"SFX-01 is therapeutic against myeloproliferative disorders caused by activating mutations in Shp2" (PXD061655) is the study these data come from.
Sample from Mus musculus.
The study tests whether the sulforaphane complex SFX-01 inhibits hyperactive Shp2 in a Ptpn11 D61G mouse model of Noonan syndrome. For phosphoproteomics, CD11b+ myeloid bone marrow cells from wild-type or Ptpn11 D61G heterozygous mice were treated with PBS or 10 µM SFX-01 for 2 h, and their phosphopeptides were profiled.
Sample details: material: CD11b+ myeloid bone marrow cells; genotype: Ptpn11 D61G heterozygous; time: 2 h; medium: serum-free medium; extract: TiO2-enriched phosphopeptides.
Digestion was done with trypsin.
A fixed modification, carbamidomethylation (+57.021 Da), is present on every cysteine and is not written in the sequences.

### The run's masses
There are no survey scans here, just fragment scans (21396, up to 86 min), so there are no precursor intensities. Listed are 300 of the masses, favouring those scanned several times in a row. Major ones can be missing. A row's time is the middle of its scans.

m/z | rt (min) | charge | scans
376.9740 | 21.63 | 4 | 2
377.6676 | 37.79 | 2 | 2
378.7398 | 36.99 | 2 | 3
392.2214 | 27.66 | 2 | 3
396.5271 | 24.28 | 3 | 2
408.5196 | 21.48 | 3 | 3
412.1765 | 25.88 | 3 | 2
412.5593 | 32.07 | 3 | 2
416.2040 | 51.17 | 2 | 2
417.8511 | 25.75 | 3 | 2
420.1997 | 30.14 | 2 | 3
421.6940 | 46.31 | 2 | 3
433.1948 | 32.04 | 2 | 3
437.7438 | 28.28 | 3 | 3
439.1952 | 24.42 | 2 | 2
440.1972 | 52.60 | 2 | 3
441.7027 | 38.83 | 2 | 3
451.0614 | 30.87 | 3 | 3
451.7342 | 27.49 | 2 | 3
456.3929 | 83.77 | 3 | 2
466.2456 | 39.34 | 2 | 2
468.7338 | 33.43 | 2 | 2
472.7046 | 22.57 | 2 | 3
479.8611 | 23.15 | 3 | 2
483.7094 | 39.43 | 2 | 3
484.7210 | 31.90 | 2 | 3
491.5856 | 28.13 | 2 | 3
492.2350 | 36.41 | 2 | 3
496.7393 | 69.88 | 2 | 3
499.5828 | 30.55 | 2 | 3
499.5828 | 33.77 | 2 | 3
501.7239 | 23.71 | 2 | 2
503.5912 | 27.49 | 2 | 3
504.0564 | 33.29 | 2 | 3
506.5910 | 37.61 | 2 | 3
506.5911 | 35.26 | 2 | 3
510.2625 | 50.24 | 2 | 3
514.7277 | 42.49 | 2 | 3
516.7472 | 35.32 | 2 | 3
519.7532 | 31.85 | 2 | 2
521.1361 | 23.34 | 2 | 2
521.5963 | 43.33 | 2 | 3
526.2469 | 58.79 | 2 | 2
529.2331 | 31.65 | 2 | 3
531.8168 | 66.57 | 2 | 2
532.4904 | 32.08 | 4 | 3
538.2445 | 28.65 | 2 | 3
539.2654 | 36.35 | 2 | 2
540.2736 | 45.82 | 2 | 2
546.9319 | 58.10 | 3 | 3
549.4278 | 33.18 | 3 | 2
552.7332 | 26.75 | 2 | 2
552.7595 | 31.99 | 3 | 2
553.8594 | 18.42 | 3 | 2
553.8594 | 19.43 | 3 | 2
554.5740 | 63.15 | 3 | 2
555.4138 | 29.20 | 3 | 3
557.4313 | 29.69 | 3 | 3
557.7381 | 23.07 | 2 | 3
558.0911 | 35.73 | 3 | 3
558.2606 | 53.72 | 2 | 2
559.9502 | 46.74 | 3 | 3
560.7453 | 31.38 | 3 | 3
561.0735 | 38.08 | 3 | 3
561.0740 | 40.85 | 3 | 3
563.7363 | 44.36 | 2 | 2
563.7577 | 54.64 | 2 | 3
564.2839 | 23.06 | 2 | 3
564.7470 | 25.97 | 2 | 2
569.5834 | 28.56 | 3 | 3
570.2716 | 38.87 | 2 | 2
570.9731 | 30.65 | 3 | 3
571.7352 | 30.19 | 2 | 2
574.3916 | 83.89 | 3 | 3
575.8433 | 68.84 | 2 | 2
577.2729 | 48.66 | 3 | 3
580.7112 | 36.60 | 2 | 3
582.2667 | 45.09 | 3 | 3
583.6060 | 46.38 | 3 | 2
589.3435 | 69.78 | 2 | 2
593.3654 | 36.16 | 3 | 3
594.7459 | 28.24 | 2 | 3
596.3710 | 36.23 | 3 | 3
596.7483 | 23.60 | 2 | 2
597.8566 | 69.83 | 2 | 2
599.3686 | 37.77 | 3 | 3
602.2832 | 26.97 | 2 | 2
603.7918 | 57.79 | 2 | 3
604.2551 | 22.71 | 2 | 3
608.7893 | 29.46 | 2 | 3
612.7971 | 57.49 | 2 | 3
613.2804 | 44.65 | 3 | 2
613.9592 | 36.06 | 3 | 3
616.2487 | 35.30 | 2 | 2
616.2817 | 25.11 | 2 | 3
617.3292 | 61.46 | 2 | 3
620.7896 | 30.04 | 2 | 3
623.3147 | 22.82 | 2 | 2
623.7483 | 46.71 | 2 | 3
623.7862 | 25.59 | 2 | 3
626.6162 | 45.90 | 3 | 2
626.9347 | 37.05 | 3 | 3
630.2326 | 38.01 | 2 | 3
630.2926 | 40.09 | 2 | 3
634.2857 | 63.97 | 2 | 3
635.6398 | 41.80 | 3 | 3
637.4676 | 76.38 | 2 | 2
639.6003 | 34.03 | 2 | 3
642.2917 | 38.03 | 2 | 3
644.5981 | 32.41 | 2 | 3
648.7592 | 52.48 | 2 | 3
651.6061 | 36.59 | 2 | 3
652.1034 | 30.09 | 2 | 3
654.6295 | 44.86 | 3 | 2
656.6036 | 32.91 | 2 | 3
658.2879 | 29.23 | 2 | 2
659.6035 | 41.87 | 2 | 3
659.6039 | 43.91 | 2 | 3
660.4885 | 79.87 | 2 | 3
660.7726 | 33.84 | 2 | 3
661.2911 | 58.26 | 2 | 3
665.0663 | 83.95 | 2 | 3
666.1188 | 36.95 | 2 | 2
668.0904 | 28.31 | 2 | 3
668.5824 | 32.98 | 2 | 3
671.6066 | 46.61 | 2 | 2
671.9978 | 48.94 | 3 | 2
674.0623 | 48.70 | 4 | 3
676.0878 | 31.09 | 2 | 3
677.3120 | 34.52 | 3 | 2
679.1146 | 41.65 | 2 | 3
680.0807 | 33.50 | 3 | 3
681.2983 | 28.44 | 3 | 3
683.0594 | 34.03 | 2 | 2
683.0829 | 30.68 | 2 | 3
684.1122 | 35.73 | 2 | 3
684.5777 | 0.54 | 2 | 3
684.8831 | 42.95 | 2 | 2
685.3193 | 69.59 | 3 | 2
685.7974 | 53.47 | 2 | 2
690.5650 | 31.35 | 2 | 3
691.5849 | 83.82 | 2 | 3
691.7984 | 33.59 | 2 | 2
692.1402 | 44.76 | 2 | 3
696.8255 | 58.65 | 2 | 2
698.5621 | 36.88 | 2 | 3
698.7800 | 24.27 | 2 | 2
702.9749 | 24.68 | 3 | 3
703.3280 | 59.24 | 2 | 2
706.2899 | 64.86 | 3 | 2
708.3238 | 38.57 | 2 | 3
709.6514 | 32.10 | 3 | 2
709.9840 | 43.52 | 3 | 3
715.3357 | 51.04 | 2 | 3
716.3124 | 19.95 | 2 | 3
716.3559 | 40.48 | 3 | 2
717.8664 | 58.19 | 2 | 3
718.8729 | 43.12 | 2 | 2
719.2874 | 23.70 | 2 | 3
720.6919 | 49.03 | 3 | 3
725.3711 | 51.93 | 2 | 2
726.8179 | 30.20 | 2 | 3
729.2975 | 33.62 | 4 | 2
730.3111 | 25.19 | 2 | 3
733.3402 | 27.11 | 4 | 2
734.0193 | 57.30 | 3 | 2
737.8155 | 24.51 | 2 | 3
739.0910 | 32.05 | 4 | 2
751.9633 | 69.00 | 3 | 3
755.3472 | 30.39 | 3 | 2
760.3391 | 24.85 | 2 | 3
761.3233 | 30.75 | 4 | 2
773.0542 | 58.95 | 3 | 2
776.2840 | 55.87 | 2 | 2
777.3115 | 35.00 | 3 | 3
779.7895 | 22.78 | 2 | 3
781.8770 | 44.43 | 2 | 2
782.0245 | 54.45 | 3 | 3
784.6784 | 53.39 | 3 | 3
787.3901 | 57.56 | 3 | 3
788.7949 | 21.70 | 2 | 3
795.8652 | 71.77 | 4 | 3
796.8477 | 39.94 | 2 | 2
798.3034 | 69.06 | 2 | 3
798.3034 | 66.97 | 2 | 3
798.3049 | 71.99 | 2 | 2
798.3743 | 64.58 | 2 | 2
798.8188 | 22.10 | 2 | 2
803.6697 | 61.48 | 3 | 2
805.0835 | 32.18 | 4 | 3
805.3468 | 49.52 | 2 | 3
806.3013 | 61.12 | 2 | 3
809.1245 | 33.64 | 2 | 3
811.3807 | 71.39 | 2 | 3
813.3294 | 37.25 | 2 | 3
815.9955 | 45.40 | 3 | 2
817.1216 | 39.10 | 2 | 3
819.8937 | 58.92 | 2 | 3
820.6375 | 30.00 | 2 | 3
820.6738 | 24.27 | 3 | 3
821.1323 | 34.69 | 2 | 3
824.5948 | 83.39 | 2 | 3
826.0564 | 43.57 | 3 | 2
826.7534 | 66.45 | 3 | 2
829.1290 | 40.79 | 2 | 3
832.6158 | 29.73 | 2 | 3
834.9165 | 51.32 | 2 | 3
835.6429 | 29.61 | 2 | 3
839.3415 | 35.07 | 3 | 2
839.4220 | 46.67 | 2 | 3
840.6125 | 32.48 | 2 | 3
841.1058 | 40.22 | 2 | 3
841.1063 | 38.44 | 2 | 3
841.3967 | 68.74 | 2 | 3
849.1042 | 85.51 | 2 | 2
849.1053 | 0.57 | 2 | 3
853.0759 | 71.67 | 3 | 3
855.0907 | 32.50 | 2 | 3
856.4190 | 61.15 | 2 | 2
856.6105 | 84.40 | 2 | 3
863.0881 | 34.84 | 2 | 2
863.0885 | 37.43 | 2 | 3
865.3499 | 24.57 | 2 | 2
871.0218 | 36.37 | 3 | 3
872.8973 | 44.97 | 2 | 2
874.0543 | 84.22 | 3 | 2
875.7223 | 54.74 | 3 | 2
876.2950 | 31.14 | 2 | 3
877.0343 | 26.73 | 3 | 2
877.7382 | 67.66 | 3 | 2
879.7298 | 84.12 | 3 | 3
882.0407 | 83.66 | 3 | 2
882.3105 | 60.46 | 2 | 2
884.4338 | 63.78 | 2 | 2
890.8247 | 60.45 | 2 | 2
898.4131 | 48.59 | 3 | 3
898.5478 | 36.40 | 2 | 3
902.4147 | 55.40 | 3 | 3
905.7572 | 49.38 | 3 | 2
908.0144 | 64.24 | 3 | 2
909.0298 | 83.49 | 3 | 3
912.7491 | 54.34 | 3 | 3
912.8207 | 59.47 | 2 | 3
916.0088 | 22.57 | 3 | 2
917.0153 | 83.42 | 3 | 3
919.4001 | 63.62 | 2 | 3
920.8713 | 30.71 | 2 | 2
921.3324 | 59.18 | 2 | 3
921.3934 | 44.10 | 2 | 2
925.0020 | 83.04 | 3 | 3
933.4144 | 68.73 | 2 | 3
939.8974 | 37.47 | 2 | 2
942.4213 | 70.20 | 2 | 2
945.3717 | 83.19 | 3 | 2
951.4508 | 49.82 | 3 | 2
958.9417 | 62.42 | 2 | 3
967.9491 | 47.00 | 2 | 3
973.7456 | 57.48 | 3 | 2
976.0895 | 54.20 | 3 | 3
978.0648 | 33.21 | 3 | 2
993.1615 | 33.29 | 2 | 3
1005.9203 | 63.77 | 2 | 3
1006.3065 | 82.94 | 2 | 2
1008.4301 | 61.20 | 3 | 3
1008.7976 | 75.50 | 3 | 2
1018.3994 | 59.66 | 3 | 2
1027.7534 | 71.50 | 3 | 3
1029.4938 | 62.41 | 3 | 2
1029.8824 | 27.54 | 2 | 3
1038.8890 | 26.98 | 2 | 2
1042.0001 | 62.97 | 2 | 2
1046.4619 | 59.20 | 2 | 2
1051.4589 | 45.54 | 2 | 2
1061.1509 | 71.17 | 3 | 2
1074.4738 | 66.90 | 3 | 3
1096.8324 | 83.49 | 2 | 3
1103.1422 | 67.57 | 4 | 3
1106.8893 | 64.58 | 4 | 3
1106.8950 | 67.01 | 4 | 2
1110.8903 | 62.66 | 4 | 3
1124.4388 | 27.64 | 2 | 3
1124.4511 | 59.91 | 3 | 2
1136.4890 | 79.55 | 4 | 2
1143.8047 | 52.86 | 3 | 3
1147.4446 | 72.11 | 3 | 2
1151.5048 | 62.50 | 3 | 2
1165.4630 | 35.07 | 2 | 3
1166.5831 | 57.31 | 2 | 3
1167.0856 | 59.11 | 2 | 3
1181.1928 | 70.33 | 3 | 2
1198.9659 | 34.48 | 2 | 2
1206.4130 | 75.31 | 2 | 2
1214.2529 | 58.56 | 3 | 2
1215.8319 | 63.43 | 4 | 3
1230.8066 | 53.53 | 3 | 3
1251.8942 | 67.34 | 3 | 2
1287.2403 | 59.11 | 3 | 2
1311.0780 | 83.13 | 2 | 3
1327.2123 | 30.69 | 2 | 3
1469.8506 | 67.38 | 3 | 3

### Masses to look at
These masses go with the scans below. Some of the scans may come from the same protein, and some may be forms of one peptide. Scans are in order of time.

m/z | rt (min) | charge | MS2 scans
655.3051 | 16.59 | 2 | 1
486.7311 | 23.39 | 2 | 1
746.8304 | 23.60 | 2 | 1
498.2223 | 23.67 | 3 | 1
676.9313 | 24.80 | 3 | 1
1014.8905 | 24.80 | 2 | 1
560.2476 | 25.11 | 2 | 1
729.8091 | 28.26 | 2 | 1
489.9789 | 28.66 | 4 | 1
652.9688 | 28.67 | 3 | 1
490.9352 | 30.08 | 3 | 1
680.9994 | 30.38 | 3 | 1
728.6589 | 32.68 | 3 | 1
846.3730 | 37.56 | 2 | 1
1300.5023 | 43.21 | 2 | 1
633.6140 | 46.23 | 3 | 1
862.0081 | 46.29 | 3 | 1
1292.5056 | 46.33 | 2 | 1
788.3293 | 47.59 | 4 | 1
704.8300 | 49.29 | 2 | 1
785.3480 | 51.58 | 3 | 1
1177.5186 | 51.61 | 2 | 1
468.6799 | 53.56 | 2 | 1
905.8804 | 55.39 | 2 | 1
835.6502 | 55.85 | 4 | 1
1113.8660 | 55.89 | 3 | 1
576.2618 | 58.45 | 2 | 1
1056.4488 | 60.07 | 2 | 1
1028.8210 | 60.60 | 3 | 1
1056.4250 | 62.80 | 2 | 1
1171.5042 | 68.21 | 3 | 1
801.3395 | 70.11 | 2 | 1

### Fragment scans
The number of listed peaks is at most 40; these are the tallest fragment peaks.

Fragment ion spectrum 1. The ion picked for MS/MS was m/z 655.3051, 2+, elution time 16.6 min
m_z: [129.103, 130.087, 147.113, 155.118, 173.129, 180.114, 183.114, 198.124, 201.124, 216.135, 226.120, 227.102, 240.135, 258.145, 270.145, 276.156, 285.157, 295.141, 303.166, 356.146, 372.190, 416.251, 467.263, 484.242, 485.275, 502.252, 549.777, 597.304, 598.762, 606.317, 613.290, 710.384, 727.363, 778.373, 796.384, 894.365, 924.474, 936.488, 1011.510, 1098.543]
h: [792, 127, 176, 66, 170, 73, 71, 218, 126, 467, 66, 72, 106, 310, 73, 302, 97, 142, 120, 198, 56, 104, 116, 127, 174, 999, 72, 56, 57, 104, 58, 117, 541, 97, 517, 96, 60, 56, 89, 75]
Labelled peaks:
147.113  y1+
276.156  y2+
502.252  y4+
727.363  y6+
894.365  y7+
598.762  y10++
201.124  b2+
416.251  b4+
129.103  y1-H2O+
130.087  y1-NH3+
258.145  y2-H2O+
484.242  y4-H2O+
796.384  y7-H3PO4+
924.474  y8-H3PO4+
1011.510  y9-H3PO4+
1098.543  y10-H3PO4+
549.777  y10-H3PO4++
183.114  b2-H2O+
270.145  b3-H2O+
485.275  b5-H3PO4+
710.384  b7-H3PO4+
936.488  b9-H3PO4+
173.129  a2+
606.317  precursor-H3PO4++
198.124  PQ-CO internal
216.135  SK internal
226.120  PQ internal
227.102  PE internal
285.157  SSK-H2O internal
303.166  SSK internal
356.146  PEE internal
Top hit: ISSKS(ph)PQPEEK
How sure: very strong
Protein: Proliferation marker protein Ki-67 (Mki67, E9PVX6)

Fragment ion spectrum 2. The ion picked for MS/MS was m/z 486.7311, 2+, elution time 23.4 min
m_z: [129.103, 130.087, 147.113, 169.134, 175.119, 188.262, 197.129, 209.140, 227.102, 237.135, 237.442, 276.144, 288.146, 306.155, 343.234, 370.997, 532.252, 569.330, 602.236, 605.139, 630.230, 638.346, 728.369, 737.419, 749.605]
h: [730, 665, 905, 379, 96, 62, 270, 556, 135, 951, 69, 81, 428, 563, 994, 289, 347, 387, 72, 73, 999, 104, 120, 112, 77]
Labelled peaks:
147.113  y1+
343.234  y3+
569.330  y5+
237.135  b2+
630.230  b5+
129.103  y1-H2O+
130.087  y1-NH3+
638.346  y6-H3PO4+
737.419  y7-H3PO4+
306.155  b3-H3PO4+
532.252  b5-H3PO4+
728.369  b7-H3PO4+
209.140  a2+
602.236  a5+
169.134  PV-CO internal
197.129  PV internal
227.102  PE internal
Top hit: HVS(ph)PEPVK
How sure: very strong
Protein: Proliferation marker protein Ki-67 (Mki67, E9PVX6)

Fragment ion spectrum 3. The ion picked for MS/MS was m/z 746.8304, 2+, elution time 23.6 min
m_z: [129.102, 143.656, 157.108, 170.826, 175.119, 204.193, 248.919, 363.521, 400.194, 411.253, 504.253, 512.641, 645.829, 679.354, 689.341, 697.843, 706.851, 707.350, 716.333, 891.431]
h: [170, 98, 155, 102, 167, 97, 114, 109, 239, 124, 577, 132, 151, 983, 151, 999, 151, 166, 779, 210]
Labelled peaks:
175.119  y1+
504.253  y4+
716.333  y6+
400.194  b3+
157.108  y1-H2O+
679.354  b6-H3PO4+
891.431  b8-H3PO4+
697.843  precursor-H3PO4++
Top hit: RENPVT(ph)PDQNSR
How sure: strong
Protein: Proliferation marker protein Ki-67 (Mki67, E9PVX6)

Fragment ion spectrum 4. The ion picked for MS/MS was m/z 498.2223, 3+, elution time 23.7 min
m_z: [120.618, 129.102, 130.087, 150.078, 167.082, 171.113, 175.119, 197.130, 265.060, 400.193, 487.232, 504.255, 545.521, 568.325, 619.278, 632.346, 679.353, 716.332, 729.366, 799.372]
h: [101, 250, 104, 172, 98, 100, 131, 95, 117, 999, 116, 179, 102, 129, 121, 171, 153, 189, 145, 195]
Same neutral mass as scan 3, in a different charge state and at about the same time. The peaks in common include scan 3's b3+, y1+, y4+ and y6+.
Labelled peaks:
175.119  y1+
504.255  y4+
619.278  y5+
716.332  y6+
400.193  b3+
487.232  y4-NH3+
799.372  y7-H3PO4+
679.353  b6-H3PO4+
197.130  PV internal
Top hit: RENPVT(ph)PDQNSR
How sure: very strong
Protein: Proliferation marker protein Ki-67 (Mki67, E9PVX6)

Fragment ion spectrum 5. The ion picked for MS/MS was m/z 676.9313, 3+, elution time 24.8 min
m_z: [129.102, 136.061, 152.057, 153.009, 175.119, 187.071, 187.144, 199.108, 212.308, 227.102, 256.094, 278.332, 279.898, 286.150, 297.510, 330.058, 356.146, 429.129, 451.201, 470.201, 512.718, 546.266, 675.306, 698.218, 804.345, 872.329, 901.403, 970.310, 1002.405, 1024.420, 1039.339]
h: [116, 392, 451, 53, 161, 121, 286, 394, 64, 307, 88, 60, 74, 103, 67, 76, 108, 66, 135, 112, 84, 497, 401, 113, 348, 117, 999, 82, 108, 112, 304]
Labelled peaks:
175.119  y1+
546.266  y6+
675.306  y7+
804.345  y8+
901.403  y9+
451.201  y9++
872.329  y17++
286.150  b2+
970.310  b8+
470.201  b4-H3PO4+
1039.339  b9-H2O+
187.071  GE internal
199.108  PE-CO internal
227.102  PE internal
356.146  PEE internal
Top hit: RES(ph)DESGESAPEEGGEGAR
How sure: moderate
Next best: RESDES(ph)GESAPEEGGEGAR [very weak]
Too few site-determining ions to place the modification firmly.
Protein: Autophagy-related protein 9A (Atg9a, Q68FE2)

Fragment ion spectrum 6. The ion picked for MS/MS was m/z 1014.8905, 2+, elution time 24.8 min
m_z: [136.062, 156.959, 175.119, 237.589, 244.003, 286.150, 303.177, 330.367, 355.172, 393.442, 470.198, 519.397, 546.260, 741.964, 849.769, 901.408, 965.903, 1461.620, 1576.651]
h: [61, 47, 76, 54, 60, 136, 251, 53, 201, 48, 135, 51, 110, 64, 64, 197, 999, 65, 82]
Labelled peaks:
175.119  y1+
303.177  y3+
546.260  y6+
901.408  y9+
1461.620  y15+
1576.651  y16+
286.150  b2+
355.172  b3-H3PO4+
470.198  b4-H3PO4+
965.903  precursor-H3PO4++
Top hit: RES(ph)DESGESAPEEGGEGAR
How sure: strong
Protein: Autophagy-related protein 9A (Atg9a, Q68FE2)

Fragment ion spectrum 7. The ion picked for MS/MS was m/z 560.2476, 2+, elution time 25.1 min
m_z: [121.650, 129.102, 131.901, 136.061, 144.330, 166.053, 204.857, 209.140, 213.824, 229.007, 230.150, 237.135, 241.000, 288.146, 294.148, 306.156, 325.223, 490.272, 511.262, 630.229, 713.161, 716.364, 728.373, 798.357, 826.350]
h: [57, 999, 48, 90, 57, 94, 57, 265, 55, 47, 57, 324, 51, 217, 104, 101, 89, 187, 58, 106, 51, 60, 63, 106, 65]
Compared with scan 2, the neutral mass is about 147.03 Da heavier. Shared peaks include that scan's b2+ and b5+. Moved by the same mass: that scan's y1+ to 294.148 (y2+ here), y3+ to 490.272 (y4+ here), y5+ to 716.364 (y6+ here).
Labelled peaks:
166.053  y1+
294.148  y2+
490.272  y4+
716.364  y6+
237.135  b2+
630.229  b5+
826.350  b7+
230.150  y2-CH4SO+
306.156  b3-H3PO4+
728.373  b7-H3PO4+
209.140  a2+
798.357  a7+
511.262  precursor-H3PO4++
325.223  PVK internal
Top hit: HVS(ph)PEPVKM(ox)
How sure: very strong
Protein: Proliferation marker protein Ki-67 (Mki67, E9PVX6)

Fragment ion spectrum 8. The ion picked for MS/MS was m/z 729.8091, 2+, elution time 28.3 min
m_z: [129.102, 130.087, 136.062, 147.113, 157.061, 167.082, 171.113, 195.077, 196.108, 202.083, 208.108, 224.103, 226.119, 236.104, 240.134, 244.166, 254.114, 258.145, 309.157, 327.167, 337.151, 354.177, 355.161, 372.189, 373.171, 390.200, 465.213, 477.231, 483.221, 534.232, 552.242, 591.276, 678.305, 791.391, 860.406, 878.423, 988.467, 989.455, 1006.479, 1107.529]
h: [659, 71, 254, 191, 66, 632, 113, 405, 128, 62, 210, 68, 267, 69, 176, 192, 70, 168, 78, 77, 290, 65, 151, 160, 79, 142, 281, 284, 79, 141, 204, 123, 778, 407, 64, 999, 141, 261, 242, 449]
Labelled peaks:
147.113  y1+
390.200  y3+
477.231  y4+
591.276  y5+
678.305  y6+
791.391  y7+
878.423  y8+
1006.479  y9+
1107.529  y10+
129.102  y1-H2O+
130.087  y1-NH3+
258.145  y2-H2O+
372.189  y3-H2O+
373.171  y3-NH3+
860.406  y8-H2O+
988.467  y9-H2O+
989.455  y9-NH3+
157.061  b2-H3PO4+
254.114  b3-H3PO4+
355.161  b4-H3PO4+
483.221  b5-H3PO4+
202.083  SN internal
309.157  PTQ-H2O internal
327.167  PTQ internal
Top hit: SS(ph)PTQSLSNSNEK
How sure: strong
Next best: S(ph)SPTQSLSNSNEK [very weak]
Too few site-determining ions to place the modification firmly.
Protein: Proliferation marker protein Ki-67 (Mki67, E9PVX6)

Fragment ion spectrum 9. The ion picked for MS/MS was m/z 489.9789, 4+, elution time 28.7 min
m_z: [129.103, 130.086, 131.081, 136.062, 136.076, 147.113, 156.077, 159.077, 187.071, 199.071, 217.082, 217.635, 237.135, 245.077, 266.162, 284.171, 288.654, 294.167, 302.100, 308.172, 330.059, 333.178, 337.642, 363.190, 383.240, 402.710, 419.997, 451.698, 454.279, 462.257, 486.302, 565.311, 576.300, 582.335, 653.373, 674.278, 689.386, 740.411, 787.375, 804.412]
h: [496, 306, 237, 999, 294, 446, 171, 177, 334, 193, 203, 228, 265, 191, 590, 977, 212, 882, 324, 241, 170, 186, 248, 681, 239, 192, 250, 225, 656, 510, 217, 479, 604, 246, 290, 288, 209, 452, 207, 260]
Labelled peaks:
147.113  y1+
284.171  y2+
383.240  y3+
454.279  y4+
582.335  y5+
653.373  y6+
740.411  y7+
294.167  b2+
674.278  b5+
337.642  b5++
451.698  b7++
129.103  y1-H2O+
130.086  y1-NH3+
266.162  y2-H2O+
565.311  y5-NH3+
363.190  b3-H3PO4+
462.257  b4-H3PO4+
576.300  b5-H3PO4+
288.654  b5-H3PO4++
689.386  b6-H3PO4+
804.412  b7-H3PO4+
402.710  b7-H3PO4++
131.081  SA-CO internal
159.077  SA internal
187.071  EG internal
199.071  ES-H2O internal
217.082  ES internal
237.135  VH internal
245.077  DE internal
302.100  DEG internal
308.172  AVH internal
Top hit: RHS(ph)VNLDEGESAQAVHK
How sure: very strong
Protein: Proliferation marker protein Ki-67 (Mki67, E9PVX6)

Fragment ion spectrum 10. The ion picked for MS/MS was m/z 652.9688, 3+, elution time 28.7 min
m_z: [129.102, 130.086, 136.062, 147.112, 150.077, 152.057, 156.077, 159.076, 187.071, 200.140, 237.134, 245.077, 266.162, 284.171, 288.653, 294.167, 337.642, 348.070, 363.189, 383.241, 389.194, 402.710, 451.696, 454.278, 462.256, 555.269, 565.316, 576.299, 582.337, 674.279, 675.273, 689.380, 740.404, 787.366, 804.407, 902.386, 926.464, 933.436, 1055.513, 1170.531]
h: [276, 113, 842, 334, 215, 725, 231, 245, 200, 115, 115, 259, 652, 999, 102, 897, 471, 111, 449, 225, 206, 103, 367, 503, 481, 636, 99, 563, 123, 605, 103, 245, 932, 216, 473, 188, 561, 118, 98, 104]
The same neutral mass as scan 9, in a different charge state and at about the same time. Recurring here: scan 9's b5++, b7++, y1+, y2+, y3+, y4+, y5+ and y7+.
Labelled peaks:
147.112  y1+
284.171  y2+
383.241  y3+
454.278  y4+
582.337  y5+
740.404  y7+
926.464  y9+
1055.513  y10+
1170.531  y11+
294.167  b2+
674.279  b5+
337.642  b5++
787.366  b6+
902.386  b7+
451.696  b7++
129.102  y1-H2O+
130.086  y1-NH3+
266.162  y2-H2O+
565.316  y5-NH3+
363.189  b3-H3PO4+
462.256  b4-H3PO4+
576.299  b5-H3PO4+
288.653  b5-H3PO4++
689.380  b6-H3PO4+
804.407  b7-H3PO4+
402.710  b7-H3PO4++
159.076  SA internal
187.071  EG internal
237.134  VH internal
245.077  DE internal
Top hit: RHS(ph)VNLDEGESAQAVHK
How sure: very strong
Protein: Proliferation marker protein Ki-67 (Mki67, E9PVX6)

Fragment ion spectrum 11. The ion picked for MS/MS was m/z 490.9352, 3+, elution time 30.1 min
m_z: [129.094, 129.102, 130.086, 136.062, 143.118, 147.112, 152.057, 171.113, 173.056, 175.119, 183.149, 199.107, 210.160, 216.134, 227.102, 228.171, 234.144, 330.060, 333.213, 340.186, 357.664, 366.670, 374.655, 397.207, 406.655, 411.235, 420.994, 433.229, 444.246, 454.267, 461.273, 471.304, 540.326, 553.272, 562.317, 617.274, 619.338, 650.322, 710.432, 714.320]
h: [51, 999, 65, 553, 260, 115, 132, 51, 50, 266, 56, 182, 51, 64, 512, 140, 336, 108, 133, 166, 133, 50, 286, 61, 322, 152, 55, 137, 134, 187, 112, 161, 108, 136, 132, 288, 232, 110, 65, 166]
Labelled peaks:
147.112  y1+
234.144  y2+
333.213  y3+
461.273  y4+
562.317  y5+
619.338  y6+
228.171  b2+
454.267  b4+
129.102  y1-H2O+
130.086  y1-NH3+
216.134  y2-H2O+
444.246  y4-NH3+
210.160  b2-H2O+
340.186  PEI internal
397.207  PEIG internal
Top hit: KVPEIGNNGTQVSK
How sure: very strong
Protein: Proliferation marker protein Ki-67 (Mki67, E9PVX6)

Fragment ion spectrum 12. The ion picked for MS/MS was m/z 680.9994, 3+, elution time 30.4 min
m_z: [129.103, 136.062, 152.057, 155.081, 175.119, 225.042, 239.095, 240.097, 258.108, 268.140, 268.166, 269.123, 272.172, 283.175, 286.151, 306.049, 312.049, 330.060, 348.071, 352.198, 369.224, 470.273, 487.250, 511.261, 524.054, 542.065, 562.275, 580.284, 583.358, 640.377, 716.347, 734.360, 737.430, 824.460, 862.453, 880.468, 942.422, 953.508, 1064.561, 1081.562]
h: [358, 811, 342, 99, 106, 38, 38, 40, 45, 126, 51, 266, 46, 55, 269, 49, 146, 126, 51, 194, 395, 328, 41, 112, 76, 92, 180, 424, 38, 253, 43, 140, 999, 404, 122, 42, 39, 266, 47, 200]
Labelled peaks:
175.119  y1+
272.172  y2+
369.224  y3+
470.273  y4+
583.358  y5+
640.377  y6+
737.430  y7+
824.460  y8+
953.508  y9+
1081.562  y10+
286.151  b2+
511.261  b4+
352.198  y3-NH3+
283.175  y5-H2O++
268.140  b2-H2O+
269.123  b2-NH3+
580.284  b5-H3PO4+
734.360  b7-H3PO4+
862.453  b8-H3PO4+
942.422  b8-H2O+
155.081  PG internal
240.097  QE-H2O internal
258.108  QE internal
268.166  PGI internal
Top hit: ERPQS(ph)PGKQESPGITPPR
How sure: very strong
Protein: Proliferation marker protein Ki-67 (Mki67, E9PVX6)

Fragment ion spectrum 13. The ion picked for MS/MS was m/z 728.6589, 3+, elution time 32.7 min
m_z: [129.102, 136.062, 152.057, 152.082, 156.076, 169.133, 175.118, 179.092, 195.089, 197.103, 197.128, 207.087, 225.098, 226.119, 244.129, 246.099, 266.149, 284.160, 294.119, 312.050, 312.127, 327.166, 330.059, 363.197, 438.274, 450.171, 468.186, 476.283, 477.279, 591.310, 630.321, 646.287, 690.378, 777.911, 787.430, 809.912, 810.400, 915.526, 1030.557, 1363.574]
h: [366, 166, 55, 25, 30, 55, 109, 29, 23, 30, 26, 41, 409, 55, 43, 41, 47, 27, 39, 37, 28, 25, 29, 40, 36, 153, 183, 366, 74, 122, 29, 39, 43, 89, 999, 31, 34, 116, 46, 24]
Labelled peaks:
175.118  y1+
363.197  y3+
476.283  y4+
591.310  y5+
690.378  y6+
787.430  y7+
915.526  y8+
1030.557  y9+
809.912  y15++
225.098  b2+
312.127  b3+
777.911  y15-CH4SO++
207.087  b2-H2O+
294.119  b3-H2O+
468.186  b5-H3PO4+
197.103  a2+
169.133  PV-CO internal
197.128  PV internal
244.129  DK internal
266.149  PVS-H2O internal
284.160  PVS internal
Top hit: HSSSS(ph)PVSGTM(ox)DKPVDLSTR
How sure: moderate
Next best: HSSS(ph)SPVSGTM(ox)DKPVDLSTR [very weak]
Too few site-determining ions to place the modification firmly.
Protein: E3 SUMO-protein ligase RanBP2 (Ranbp2, Q9ERU9)

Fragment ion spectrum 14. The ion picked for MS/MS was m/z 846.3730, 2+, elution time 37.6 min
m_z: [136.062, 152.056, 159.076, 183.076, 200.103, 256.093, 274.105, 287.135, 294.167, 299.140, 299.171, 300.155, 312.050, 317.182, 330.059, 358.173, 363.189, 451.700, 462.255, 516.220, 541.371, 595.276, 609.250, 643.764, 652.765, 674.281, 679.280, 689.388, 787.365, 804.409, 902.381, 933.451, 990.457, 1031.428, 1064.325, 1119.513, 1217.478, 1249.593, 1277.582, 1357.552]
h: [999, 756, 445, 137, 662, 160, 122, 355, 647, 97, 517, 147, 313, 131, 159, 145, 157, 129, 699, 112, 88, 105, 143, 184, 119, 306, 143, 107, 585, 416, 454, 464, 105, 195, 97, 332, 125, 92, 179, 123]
Relative to scan 10, the neutral mass is about 265.15 Da lighter. Recurring here: scan 10's b2+, b5+, b6+, b7+ and b7++. Shifted by that mass: scan 10's y5+ to 317.182 (y3+ here).
Labelled peaks:
317.182  y3+
294.167  b2+
674.281  b5+
787.365  b6+
902.381  b7+
451.700  b7++
1031.428  b8+
516.220  b8++
1217.478  b10+
609.250  b10++
652.765  b11++
299.171  y3-H2O+
300.155  y3-NH3+
363.189  b3-H3PO4+
462.255  b4-H3PO4+
689.388  b6-H3PO4+
804.409  b7-H3PO4+
933.451  b8-H3PO4+
990.457  b9-H3PO4+
1119.513  b10-H3PO4+
643.764  b11-H2O++
1277.582  b12-H3PO4+
1357.552  b12-H2O+
679.280  b12-H2O++
159.076  SA internal
200.103  AQ internal
256.093  GES-H2O internal
274.105  GES internal
287.135  SAQ internal
358.173  SAQA internal
Top hit: RHS(ph)VNLDEGESAQAV
How sure: very strong
Protein: Proliferation marker protein Ki-67 (Mki67, E9PVX6)

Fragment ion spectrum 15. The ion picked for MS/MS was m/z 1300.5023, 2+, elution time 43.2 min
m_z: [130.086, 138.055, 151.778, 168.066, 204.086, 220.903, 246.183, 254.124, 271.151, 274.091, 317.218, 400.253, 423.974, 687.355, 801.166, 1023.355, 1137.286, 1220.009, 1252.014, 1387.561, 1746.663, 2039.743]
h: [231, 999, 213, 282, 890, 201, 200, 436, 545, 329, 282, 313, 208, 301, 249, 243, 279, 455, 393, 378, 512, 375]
Labelled peaks:
246.183  y2+
317.218  y3+
1746.663  y14+
271.151  b2+
687.355  b6+
130.086  y1-NH3+
400.253  y4-CH4SO+
254.124  b2-NH3+
1387.561  b12-H3PO4+
Top hit: NRPGYVS(ph)EEEEDDEDYEM(ox)AVK
How sure: strong
Protein: E3 SUMO-protein ligase RanBP2 (Ranbp2, Q9ERU9)

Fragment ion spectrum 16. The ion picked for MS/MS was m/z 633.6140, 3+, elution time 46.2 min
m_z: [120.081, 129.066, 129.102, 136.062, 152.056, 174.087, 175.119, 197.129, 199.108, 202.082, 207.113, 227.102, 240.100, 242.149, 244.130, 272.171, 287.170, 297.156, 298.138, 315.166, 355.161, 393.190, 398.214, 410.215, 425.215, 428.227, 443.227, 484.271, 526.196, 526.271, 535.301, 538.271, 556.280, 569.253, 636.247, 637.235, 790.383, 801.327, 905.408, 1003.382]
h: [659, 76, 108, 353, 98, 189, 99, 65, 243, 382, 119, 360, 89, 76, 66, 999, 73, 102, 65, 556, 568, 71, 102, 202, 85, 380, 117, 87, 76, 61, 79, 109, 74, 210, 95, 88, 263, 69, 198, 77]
Labelled peaks:
175.119  y1+
272.171  y2+
526.196  y4+
801.327  y6+
1003.382  y8+
202.082  b2+
315.166  b3+
443.227  b4+
428.227  y4-H3PO4+
556.280  y5-H3PO4+
636.247  y5-H2O+
637.235  y5-NH3+
790.383  y7-H3PO4+
905.408  y8-H3PO4+
297.156  b3-H2O+
298.138  b3-NH3+
425.215  b4-H2O+
174.087  a2+
287.170  a3+
199.108  PE-CO internal
227.102  PE internal
242.149  LQ internal
355.161  QPE internal
569.253  PEQVD internal
120.081  imm. F
Top hit: NSLQPEQVDSFQSS(ph)PR
How sure: strong
Protein: Proliferation marker protein Ki-67 (Mki67, E9PVX6)

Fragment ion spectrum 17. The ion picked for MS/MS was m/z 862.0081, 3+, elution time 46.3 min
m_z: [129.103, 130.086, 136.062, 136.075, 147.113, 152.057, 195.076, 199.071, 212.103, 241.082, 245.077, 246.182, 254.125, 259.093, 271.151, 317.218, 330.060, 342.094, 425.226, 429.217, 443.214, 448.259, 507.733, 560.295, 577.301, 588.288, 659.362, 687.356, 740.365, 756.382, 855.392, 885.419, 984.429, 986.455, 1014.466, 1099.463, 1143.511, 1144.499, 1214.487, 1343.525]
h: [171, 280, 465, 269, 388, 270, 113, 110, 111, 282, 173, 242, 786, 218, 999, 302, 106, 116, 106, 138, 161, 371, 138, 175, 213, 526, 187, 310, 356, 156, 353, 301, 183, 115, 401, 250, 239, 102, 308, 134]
Compared with scan 15, this peptide measures about 15.99 Da lighter. The peaks in common include scan 15's b2+, b6+, y2+ and y3+.
Labelled peaks:
147.113  y1+
246.182  y2+
317.218  y3+
448.259  y4+
577.301  y5+
740.365  y6+
855.392  y7+
984.429  y8+
1099.463  y9+
1214.487  y10+
1343.525  y11+
271.151  b2+
425.226  b4+
588.288  b5+
687.356  b6+
129.103  y1-H2O+
130.086  y1-NH3+
254.125  b2-NH3+
756.382  b7-H3PO4+
885.419  b8-H3PO4+
443.214  b8-H3PO4++
1014.466  b9-H3PO4+
507.733  b9-H3PO4++
1143.511  b10-H3PO4+
560.295  a5+
659.362  a6+
241.082  EE-H2O internal
245.077  ED internal
259.093  EE internal
136.075  imm. Y
Top hit: NRPGYVS(ph)EEEEDDEDYEMAVK
How sure: very strong
Protein: E3 SUMO-protein ligase RanBP2 (Ranbp2, Q9ERU9)

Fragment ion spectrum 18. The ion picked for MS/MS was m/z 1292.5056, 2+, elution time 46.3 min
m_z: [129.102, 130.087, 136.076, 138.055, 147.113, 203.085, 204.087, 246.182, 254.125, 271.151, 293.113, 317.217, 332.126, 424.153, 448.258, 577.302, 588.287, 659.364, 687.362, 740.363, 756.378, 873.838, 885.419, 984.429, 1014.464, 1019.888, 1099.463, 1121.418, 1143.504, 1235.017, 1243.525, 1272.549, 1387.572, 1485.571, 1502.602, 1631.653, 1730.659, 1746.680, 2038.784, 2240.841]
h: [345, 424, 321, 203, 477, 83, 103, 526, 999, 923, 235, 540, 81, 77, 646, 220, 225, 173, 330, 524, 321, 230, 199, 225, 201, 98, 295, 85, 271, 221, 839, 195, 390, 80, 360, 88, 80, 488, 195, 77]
Same neutral mass as scan 17, at another charge and at about the same time. Shared peaks include scan 17's y1+, y2+, y3+, y4+, y5+, y6+, y8+ and y9+.
Labelled peaks:
147.113  y1+
246.182  y2+
317.217  y3+
448.258  y4+
577.302  y5+
740.363  y6+
984.429  y8+
1099.463  y9+
1730.659  y14+
271.151  b2+
588.287  b5+
687.362  b6+
129.102  y1-H2O+
130.087  y1-NH3+
254.125  b2-NH3+
756.378  b7-H3PO4+
885.419  b8-H3PO4+
1014.464  b9-H3PO4+
1143.504  b10-H3PO4+
1272.549  b11-H3PO4+
1387.572  b12-H3PO4+
1502.602  b13-H3PO4+
1631.653  b14-H3PO4+
1746.680  b15-H3PO4+
873.838  b15-H3PO4++
2038.784  b17-H3PO4+
1019.888  b17-H3PO4++
2240.841  b19-H3PO4+
659.364  a6+
1243.525  precursor-H3PO4++
203.085  MA internal
293.113  YE internal
332.126  EMA internal
424.153  YEM internal
136.076  imm. Y
Top hit: NRPGYVS(ph)EEEEDDEDYEMAVK
How sure: very strong
Protein: E3 SUMO-protein ligase RanBP2 (Ranbp2, Q9ERU9)

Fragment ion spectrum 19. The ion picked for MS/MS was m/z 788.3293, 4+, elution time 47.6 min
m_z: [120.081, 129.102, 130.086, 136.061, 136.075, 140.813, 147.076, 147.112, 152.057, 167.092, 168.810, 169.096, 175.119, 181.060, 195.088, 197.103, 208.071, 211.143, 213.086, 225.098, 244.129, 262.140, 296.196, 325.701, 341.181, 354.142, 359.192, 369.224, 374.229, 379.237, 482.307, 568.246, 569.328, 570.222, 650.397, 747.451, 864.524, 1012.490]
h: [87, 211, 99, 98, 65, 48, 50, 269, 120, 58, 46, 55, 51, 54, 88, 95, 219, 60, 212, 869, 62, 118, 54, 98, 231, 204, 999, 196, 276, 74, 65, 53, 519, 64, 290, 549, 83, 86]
Labelled peaks:
147.112  y1+
262.140  y2+
359.192  y3+
569.328  y5+
864.524  y8+
225.098  b2+
354.142  b3+
570.222  b5+
129.102  y1-H2O+
130.086  y1-NH3+
244.129  y2-H2O+
341.181  y3-H2O+
650.397  y6-H2O+
325.701  y6-H2O++
197.103  a2+
167.092  HG-CO internal
195.088  HG internal
211.143  PL internal
213.086  PD internal
296.196  PVV internal
120.081  imm. F
Top hit: SHETDGGS(ph)AHGDEEDDGPHFEPVVPLPDK
How sure: moderate
Next best: SHET(ph)DGGSAHGDEEDDGPHFEPVVPLPDK [very weak]
Too few site-determining ions to place the modification firmly.
Protein: E3 SUMO-protein ligase RanBP2 (Ranbp2, Q9ERU9)

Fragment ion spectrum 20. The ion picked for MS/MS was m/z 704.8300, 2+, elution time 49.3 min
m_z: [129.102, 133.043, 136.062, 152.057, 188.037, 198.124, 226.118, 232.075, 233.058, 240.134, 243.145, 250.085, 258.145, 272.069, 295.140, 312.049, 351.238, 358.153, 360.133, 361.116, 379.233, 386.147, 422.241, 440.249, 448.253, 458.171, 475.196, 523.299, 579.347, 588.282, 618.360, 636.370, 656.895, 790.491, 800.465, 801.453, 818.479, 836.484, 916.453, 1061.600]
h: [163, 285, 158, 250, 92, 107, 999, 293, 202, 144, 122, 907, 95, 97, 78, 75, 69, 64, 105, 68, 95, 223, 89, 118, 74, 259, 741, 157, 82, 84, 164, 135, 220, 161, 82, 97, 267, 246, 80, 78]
Labelled peaks:
250.085  y2+
475.196  y4+
588.282  y5+
258.145  b2+
232.075  y2-H2O+
360.133  y3-H2O+
361.116  y3-NH3+
458.171  y4-NH3+
240.134  b2-H2O+
440.249  b4-H3PO4+
636.370  b6-H3PO4+
836.484  b8-H3PO4+
916.453  b8-H2O+
1061.600  b10-H3PO4+
386.147  PQC internal
133.043  imm. C(cam)
Top hit: EKIS(ph)PVSLPQCA
How sure: strong
Next best: EKISPVS(ph)LPQCA [very weak]
Too few site-determining ions to place the modification firmly.
Protein: Proliferation marker protein Ki-67 (Mki67, E9PVX6)

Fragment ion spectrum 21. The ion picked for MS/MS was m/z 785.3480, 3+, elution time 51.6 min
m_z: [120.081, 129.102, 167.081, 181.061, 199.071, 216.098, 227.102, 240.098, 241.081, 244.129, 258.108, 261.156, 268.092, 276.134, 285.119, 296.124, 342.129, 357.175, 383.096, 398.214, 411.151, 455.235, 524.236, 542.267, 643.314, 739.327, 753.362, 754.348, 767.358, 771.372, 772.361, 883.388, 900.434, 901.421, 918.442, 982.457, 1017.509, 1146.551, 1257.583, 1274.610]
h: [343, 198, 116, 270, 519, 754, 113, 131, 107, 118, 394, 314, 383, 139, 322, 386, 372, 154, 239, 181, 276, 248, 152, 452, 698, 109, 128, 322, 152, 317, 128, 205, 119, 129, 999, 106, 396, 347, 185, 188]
Labelled peaks:
261.156  y2+
398.214  y3+
455.235  y4+
542.267  y5+
643.314  y6+
771.372  y7+
918.442  y8+
1017.509  y9+
1146.551  y10+
1274.610  y11+
216.098  b2+
383.096  b3+
129.102  y1-H2O+
244.129  y2-NH3+
753.362  y7-H2O+
754.348  y7-NH3+
900.434  y8-H2O+
901.421  y8-NH3+
1257.583  y11-NH3+
199.071  b2-NH3+
285.119  b3-H3PO4+
739.327  b7-H3PO4+
227.102  PE internal
240.098  QE-H2O internal
258.108  QE internal
276.134  FQ internal
342.129  PED internal
357.175  VQE internal
120.081  imm. F
Top hit: SQS(ph)PEDLSGVQEVFQTSGHNK
How sure: strong
Protein: Proliferation marker protein Ki-67 (Mki67, E9PVX6)

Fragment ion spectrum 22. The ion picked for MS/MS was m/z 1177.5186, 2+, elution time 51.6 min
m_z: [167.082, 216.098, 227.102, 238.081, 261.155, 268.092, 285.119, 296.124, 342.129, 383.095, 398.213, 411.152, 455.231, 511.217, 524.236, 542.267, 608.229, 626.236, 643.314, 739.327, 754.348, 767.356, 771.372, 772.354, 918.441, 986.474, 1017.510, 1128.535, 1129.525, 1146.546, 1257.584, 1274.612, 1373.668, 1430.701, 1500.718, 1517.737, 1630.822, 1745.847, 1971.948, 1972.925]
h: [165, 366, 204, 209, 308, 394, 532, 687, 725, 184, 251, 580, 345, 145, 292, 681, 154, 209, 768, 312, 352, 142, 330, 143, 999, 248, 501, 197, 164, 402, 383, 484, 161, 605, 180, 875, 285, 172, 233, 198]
The same neutral mass as scan 21, at another charge and at about the same time. The peaks in common include scan 21's y4+, y5+, y6+, y7+, y8+, y9+, y10+ and y11+.
Labelled peaks:
261.155  y2+
398.213  y3+
455.231  y4+
542.267  y5+
643.314  y6+
771.372  y7+
918.441  y8+
1017.510  y9+
1146.546  y10+
1274.612  y11+
1373.668  y12+
1430.701  y13+
1517.737  y14+
1630.822  y15+
1745.847  y16+
1971.948  y18+
986.474  y18++
216.098  b2+
383.095  b3+
754.348  y7-NH3+
1129.525  y10-NH3+
1257.584  y11-NH3+
1500.718  y14-NH3+
285.119  b3-H3PO4+
511.217  b5-H3PO4+
626.236  b6-H3PO4+
739.327  b7-H3PO4+
1128.535  precursor-H3PO4++
227.102  PE internal
342.129  PED internal
Top hit: SQS(ph)PEDLSGVQEVFQTSGHNK
How sure: very strong
Protein: Proliferation marker protein Ki-67 (Mki67, E9PVX6)

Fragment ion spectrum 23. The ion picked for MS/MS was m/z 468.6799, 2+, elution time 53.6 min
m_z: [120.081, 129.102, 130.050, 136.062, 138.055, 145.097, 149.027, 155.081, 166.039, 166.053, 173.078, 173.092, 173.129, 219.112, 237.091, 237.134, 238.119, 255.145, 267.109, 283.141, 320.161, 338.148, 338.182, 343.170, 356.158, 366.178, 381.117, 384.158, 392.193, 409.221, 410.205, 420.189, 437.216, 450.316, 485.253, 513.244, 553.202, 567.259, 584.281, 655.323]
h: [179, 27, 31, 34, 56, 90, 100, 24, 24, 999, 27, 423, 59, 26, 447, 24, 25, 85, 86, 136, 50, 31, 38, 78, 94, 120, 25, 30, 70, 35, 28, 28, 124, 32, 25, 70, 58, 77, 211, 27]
Labelled peaks:
166.053  y1+
237.091  y2+
384.158  y3+
173.092  b2+
553.202  b5+
320.161  y3-CH4SO+
155.081  b2-H2O+
356.158  b4-H3PO4+
145.097  a2+
219.112  FA internal
381.117  S(ph)NV internal
120.081  imm. F
Top hit: ATS(ph)NVFAM(ox)
How sure: strong
Next best: AT(ph)SNVFAM(ox) [very weak]
Too few site-determining ions to place the modification firmly.
Protein: Myosin regulatory light chain 12B (Myl12b, Q3THE2) (or a close relative)

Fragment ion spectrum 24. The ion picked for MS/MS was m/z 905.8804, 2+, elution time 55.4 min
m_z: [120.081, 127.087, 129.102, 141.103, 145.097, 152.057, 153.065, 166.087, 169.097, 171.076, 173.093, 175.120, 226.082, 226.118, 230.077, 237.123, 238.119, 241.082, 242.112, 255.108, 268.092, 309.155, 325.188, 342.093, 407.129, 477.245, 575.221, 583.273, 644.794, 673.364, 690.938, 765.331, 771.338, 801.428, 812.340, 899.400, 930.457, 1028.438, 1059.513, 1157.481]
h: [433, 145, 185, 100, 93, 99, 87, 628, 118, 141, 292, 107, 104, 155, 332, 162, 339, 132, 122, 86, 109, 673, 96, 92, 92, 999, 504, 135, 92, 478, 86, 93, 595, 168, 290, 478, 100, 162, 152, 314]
Labelled peaks:
166.087  y1+
237.123  y2+
169.097  b2+
226.118  b3+
407.129  b4+
575.221  b6+
771.338  b8+
899.400  b9+
1028.438  b10+
1157.481  b11+
309.155  b4-H3PO4+
477.245  b6-H3PO4+
673.364  b8-H3PO4+
801.428  b9-H3PO4+
930.457  b10-H3PO4+
1059.513  b11-H3PO4+
141.103  a2+
145.097  TA-CO internal
173.093  TA internal
230.077  ND internal
325.188  PVQ internal
583.273  PVQEE internal
120.081  imm. F
Top hit: APGT(ph)PAPVQEENDSTAF
How sure: very strong
Protein: Proliferation marker protein Ki-67 (Mki67, E9PVX6)

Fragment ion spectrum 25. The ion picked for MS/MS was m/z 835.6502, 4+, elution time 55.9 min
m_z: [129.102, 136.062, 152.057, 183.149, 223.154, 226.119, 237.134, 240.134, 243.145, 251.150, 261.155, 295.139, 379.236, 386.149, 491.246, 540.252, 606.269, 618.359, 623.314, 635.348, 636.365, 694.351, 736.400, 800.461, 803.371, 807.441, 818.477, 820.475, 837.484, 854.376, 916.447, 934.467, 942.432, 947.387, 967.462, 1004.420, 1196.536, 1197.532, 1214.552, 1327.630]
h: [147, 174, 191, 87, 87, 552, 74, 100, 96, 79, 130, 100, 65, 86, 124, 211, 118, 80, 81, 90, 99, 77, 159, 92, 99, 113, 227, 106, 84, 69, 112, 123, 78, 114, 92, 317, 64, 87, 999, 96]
Labelled peaks:
261.155  y2+
491.246  y4+
606.269  y5+
947.387  y8+
1004.420  y9+
1214.552  y11+
1327.630  y12+
934.467  b8+
129.102  y1-H2O+
243.145  y2-H2O+
1196.536  y11-H2O+
1197.532  y11-NH3+
240.134  b2-H2O+
636.365  b6-H3PO4+
803.371  b7-H2O+
916.447  b8-H2O+
223.154  HI-CO internal
226.119  PQ internal
237.134  VH internal
251.150  HI internal
386.149  PQC internal
Top hit: EKIS(ph)PVSLPQCATGEVVHIPIGPEDDTENK
How sure: strong
Protein: Proliferation marker protein Ki-67 (Mki67, E9PVX6)

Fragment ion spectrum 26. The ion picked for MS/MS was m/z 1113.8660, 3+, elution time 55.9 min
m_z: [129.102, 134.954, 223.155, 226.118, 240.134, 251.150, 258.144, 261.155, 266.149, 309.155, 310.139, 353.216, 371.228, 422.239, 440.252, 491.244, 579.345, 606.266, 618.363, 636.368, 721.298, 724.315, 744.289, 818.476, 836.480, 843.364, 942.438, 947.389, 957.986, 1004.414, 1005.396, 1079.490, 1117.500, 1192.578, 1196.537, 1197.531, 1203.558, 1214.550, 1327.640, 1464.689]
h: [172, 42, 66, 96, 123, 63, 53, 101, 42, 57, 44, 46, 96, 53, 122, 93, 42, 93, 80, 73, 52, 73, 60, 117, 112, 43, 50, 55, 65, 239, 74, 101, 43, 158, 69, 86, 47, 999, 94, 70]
Same neutral mass as scan 25, in a different charge state and at about the same time. The peaks in common include scan 25's y2+, y4+, y5+, y8+, y9+, y11+ and y12+.
Labelled peaks:
261.155  y2+
491.244  y4+
606.266  y5+
721.298  y6+
947.389  y8+
1004.414  y9+
1117.500  y10+
1214.550  y11+
1327.640  y12+
1464.689  y13+
1203.558  y22++
258.144  b2+
371.228  b3+
129.102  y1-H2O+
1196.537  y11-H2O+
1197.531  y11-NH3+
240.134  b2-H2O+
353.216  b3-H2O+
440.252  b4-H3PO4+
636.368  b6-H3PO4+
836.480  b8-H3PO4+
957.986  b18-H3PO4++
223.155  HI-CO internal
226.118  PQ internal
251.150  HI internal
Top hit: EKIS(ph)PVSLPQCATGEVVHIPIGPEDDTENK
How sure: weak
Next best: EKISPVS(ph)LPQCATGEVVHIPIGPEDDTENK [very weak]
Too few site-determining ions to place the modification firmly.
Protein: Proliferation marker protein Ki-67 (Mki67, E9PVX6)

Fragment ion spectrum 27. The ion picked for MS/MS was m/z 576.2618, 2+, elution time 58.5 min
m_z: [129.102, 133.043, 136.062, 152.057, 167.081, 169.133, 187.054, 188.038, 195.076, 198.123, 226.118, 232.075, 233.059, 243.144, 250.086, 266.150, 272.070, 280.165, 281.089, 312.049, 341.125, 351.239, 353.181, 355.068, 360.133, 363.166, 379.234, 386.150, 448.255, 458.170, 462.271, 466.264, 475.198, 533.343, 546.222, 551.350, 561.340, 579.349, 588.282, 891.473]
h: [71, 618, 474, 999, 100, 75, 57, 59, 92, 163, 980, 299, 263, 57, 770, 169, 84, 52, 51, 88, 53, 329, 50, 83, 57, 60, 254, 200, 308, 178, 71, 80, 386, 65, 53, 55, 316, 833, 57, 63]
Compared with scan 20, the neutral mass is about 257.14 Da lighter. The peaks in common include scan 20's y2+, y4+ and y5+.
Labelled peaks:
250.086  y2+
475.198  y4+
588.282  y5+
281.089  b2+
232.075  y2-H2O+
458.170  y4-NH3+
280.165  b3-H3PO4+
360.133  b3-H2O+
379.234  b4-H3PO4+
466.264  b5-H3PO4+
546.222  b5-H2O+
579.349  b6-H3PO4+
386.150  PQC internal
133.043  imm. C(cam)
Top hit: IS(ph)PVSLPQCA
How sure: very strong
Protein: Proliferation marker protein Ki-67 (Mki67, E9PVX6)

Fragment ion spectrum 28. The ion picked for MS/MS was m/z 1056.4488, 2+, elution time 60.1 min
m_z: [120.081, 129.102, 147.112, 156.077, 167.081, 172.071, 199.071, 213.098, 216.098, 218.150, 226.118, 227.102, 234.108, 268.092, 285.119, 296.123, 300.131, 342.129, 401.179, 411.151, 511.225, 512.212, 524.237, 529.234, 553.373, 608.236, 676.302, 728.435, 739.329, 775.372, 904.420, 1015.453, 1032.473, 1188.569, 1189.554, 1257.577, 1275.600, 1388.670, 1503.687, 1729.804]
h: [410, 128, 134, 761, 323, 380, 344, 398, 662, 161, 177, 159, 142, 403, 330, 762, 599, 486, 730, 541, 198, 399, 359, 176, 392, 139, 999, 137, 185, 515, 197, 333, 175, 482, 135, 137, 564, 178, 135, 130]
Against scan 21, the neutral mass is about 242.14 Da lighter. The peaks in common include scan 21's b2+. Moved by the same mass: scan 21's y3+ to 156.077 (y1+ here), y4+ to 213.098 (y2+ here), y5+ to 300.131 (y3+ here), y6+ to 401.179 (y4+ here), y7+ to 529.234 (y5+ here).
Labelled peaks:
156.077  y1+
213.098  y2+
300.131  y3+
401.179  y4+
529.234  y5+
676.302  y6+
775.372  y7+
904.420  y8+
1032.473  y9+
1188.569  y11+
1275.600  y12+
1388.670  y13+
1503.687  y14+
1729.804  y16+
216.098  b2+
512.212  y5-NH3+
1015.453  y9-NH3+
1257.577  y12-H2O+
199.071  b2-NH3+
285.119  b3-H3PO4+
739.329  b7-H3PO4+
227.102  PE internal
342.129  PED internal
120.081  imm. F
Top hit: SQS(ph)PEDLSGVQEVFQTSGH
How sure: very strong
Protein: Proliferation marker protein Ki-67 (Mki67, E9PVX6)

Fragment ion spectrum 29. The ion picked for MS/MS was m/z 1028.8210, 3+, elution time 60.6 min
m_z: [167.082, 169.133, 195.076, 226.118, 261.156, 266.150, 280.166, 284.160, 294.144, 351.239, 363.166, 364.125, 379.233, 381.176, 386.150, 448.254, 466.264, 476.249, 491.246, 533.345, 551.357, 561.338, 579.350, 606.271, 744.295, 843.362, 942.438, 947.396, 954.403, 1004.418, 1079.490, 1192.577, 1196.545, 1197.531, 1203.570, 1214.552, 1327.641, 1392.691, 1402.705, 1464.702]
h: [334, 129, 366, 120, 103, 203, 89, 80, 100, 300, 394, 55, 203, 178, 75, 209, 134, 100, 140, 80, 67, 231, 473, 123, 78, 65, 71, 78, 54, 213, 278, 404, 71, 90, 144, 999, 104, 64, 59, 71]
Labelled peaks:
261.156  y2+
491.246  y4+
606.271  y5+
947.396  y8+
1004.418  y9+
1214.552  y11+
1327.641  y12+
1464.702  y13+
1203.570  y22++
1196.545  y11-H2O+
1197.531  y11-NH3+
1392.691  y26-H2O++
280.166  b3-H3PO4+
379.233  b4-H3PO4+
466.264  b5-H3PO4+
579.350  b6-H3PO4+
226.118  PQ internal
266.150  PVS-H2O internal
284.160  PVS internal
364.125  S(ph)PV internal
386.150  PQC internal
Top hit: IS(ph)PVSLPQCATGEVVHIPIGPEDDTENK with an M+2 precursor
How sure: moderate
Next best: ISPVS(ph)LPQCATGEVVHIPIGPEDDTENK with an M+2 precursor [very weak]
Too few site-determining ions to place the modification firmly.
Protein: Proliferation marker protein Ki-67 (Mki67, E9PVX6)

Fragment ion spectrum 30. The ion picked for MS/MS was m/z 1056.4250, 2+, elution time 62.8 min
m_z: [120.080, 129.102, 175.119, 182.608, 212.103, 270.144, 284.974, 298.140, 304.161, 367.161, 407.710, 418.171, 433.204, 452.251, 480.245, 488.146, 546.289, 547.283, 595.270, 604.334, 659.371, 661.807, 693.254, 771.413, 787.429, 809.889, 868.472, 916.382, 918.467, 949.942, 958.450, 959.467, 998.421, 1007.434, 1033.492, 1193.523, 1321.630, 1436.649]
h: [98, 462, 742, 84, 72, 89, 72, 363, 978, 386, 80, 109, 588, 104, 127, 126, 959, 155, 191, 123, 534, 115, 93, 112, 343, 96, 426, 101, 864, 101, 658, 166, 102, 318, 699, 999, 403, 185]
Labelled peaks:
175.119  y1+
304.161  y2+
433.204  y3+
546.289  y4+
659.371  y5+
787.429  y6+
918.467  y7+
1033.492  y8+
1193.523  y9+
1321.630  y10+
1436.649  y11+
916.382  y14++
809.889  y13-H3PO4++
298.140  b3-H3PO4+
693.254  b6-H3PO4+
1007.434  precursor-H3PO4++
Top hit: S(ph)LDS(ph)LDKCDMQILEER
How sure: very strong
Protein: Protein furry homolog (Fry, E9Q8I9)

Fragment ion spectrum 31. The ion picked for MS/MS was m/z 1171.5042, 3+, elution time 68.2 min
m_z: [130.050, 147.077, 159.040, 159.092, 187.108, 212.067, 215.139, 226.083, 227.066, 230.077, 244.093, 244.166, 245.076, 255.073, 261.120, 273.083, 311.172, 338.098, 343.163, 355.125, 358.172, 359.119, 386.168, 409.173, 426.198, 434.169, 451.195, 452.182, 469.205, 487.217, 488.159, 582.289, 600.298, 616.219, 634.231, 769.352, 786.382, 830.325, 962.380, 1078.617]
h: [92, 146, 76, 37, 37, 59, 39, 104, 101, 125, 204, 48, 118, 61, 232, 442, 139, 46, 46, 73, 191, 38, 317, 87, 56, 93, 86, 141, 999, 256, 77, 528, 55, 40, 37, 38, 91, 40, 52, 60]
Labelled peaks: no ion series assigned
Top hit: no peptide assigned

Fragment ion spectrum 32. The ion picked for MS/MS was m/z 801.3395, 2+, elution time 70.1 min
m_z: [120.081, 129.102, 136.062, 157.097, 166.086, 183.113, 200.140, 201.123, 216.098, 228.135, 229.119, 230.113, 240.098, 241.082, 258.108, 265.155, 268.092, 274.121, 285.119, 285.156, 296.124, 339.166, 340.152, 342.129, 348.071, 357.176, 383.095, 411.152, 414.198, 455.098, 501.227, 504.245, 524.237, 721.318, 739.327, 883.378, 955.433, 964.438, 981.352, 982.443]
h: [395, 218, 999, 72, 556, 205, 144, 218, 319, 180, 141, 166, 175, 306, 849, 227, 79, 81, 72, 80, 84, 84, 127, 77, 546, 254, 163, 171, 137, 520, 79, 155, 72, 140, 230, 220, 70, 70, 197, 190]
Compared with scan 28, this peptide measures about 510.22 Da lighter. Recurring here: scan 28's b2+. Moved by the same mass: that scan's y6+ to 166.086 (y1+ here), y7+ to 265.155 (y2+ here).
Labelled peaks:
166.086  y1+
265.155  y2+
216.098  b2+
383.095  b3+
981.352  b9+
504.245  y4-H2O+
285.119  b3-H3PO4+
739.327  b7-H3PO4+
883.378  b9-H3PO4+
982.443  b10-H3PO4+
285.156  GVQ internal
339.166  VQE-H2O internal
342.129  PED internal
357.176  VQE internal
414.198  GVQE internal
120.081  imm. F
Top hit: SQS(ph)PEDLSGVQEVF
How sure: strong
Protein: Proliferation marker protein Ki-67 (Mki67, E9PVX6)

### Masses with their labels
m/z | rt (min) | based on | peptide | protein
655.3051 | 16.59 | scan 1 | ISSKS(ph)PQPEEK | Mki67
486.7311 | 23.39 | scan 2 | HVS(ph)PEPVK | Mki67
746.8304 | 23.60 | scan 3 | RENPVT(ph)PDQNSR | Mki67
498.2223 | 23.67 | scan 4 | RENPVT(ph)PDQNSR | Mki67
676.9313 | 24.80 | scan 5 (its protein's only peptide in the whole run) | RES(ph)DESGESAPEEGGEGAR (site uncertain) | Atg9a (rests on one peptide)
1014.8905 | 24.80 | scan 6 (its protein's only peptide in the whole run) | RES(ph)DESGESAPEEGGEGAR | Atg9a (rests on one peptide)
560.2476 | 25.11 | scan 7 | HVS(ph)PEPVKM(ox) | Mki67
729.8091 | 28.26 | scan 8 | SS(ph)PTQSLSNSNEK (site uncertain) | Mki67
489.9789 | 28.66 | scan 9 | RHS(ph)VNLDEGESAQAVHK | Mki67
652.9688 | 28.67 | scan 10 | RHS(ph)VNLDEGESAQAVHK | Mki67
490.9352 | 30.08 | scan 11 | KVPEIGNNGTQVSK | Mki67
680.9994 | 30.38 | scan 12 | ERPQS(ph)PGKQESPGITPPR | Mki67
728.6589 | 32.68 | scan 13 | HSSSS(ph)PVSGTM(ox)DKPVDLSTR (site uncertain) | Ranbp2
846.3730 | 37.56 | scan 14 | RHS(ph)VNLDEGESAQAV | Mki67
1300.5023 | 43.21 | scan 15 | NRPGYVS(ph)EEEEDDEDYEM(ox)AVK | Ranbp2
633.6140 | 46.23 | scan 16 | NSLQPEQVDSFQSS(ph)PR | Mki67
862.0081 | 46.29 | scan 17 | NRPGYVS(ph)EEEEDDEDYEMAVK | Ranbp2
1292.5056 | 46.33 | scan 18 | NRPGYVS(ph)EEEEDDEDYEMAVK | Ranbp2
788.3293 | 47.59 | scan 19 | SHETDGGS(ph)AHGDEEDDGPHFEPVVPLPDK (site uncertain) | Ranbp2
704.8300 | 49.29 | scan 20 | EKIS(ph)PVSLPQCA (site uncertain) | Mki67
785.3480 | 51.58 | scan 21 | SQS(ph)PEDLSGVQEVFQTSGHNK | Mki67
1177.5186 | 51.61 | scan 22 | SQS(ph)PEDLSGVQEVFQTSGHNK | Mki67
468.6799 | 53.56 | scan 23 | ATS(ph)NVFAM(ox) (site uncertain) | Myl12b (or a close relative)
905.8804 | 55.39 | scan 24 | APGT(ph)PAPVQEENDSTAF | Mki67
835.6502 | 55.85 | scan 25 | EKIS(ph)PVSLPQCATGEVVHIPIGPEDDTENK | Mki67
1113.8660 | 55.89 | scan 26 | EKIS(ph)PVSLPQCATGEVVHIPIGPEDDTENK (site uncertain) | Mki67
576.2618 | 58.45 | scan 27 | IS(ph)PVSLPQCA | Mki67
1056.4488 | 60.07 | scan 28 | SQS(ph)PEDLSGVQEVFQTSGH | Mki67
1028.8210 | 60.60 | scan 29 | IS(ph)PVSLPQCATGEVVHIPIGPEDDTENK with an M+2 precursor (site uncertain) | Mki67
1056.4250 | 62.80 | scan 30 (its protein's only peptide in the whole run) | S(ph)LDS(ph)LDKCDMQILEER | Fry (rests on one peptide)
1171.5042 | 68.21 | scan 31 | unknown | -
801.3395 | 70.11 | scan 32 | SQS(ph)PEDLSGVQEVF | Mki67

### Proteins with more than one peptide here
- Scans 1, 2, 3, 4, 7, 8, 9, 10, 11, 12, 14, 16, 20, 21, 22, 24, 25, 26, 27, 28, 29 and 32: 18 peptides of Proliferation marker protein Ki-67 (Mki67, E9PVX6). These scans cover residues 212-224, 335-351, 513-530, 1156-1172, 1731-1760, 2390-2410, 2645-2655, 2767-2782, 2815-2828, 2978-2986 and 3016-3027 of its 3177 residues.
- Scans 13, 15, 17, 18 and 19: 3 peptides of E3 SUMO-protein ligase RanBP2 (Ranbp2, Q9ERU9). These scans cover residues 1147-1175, 2499-2519 and 2637-2656 of its 3053 residues.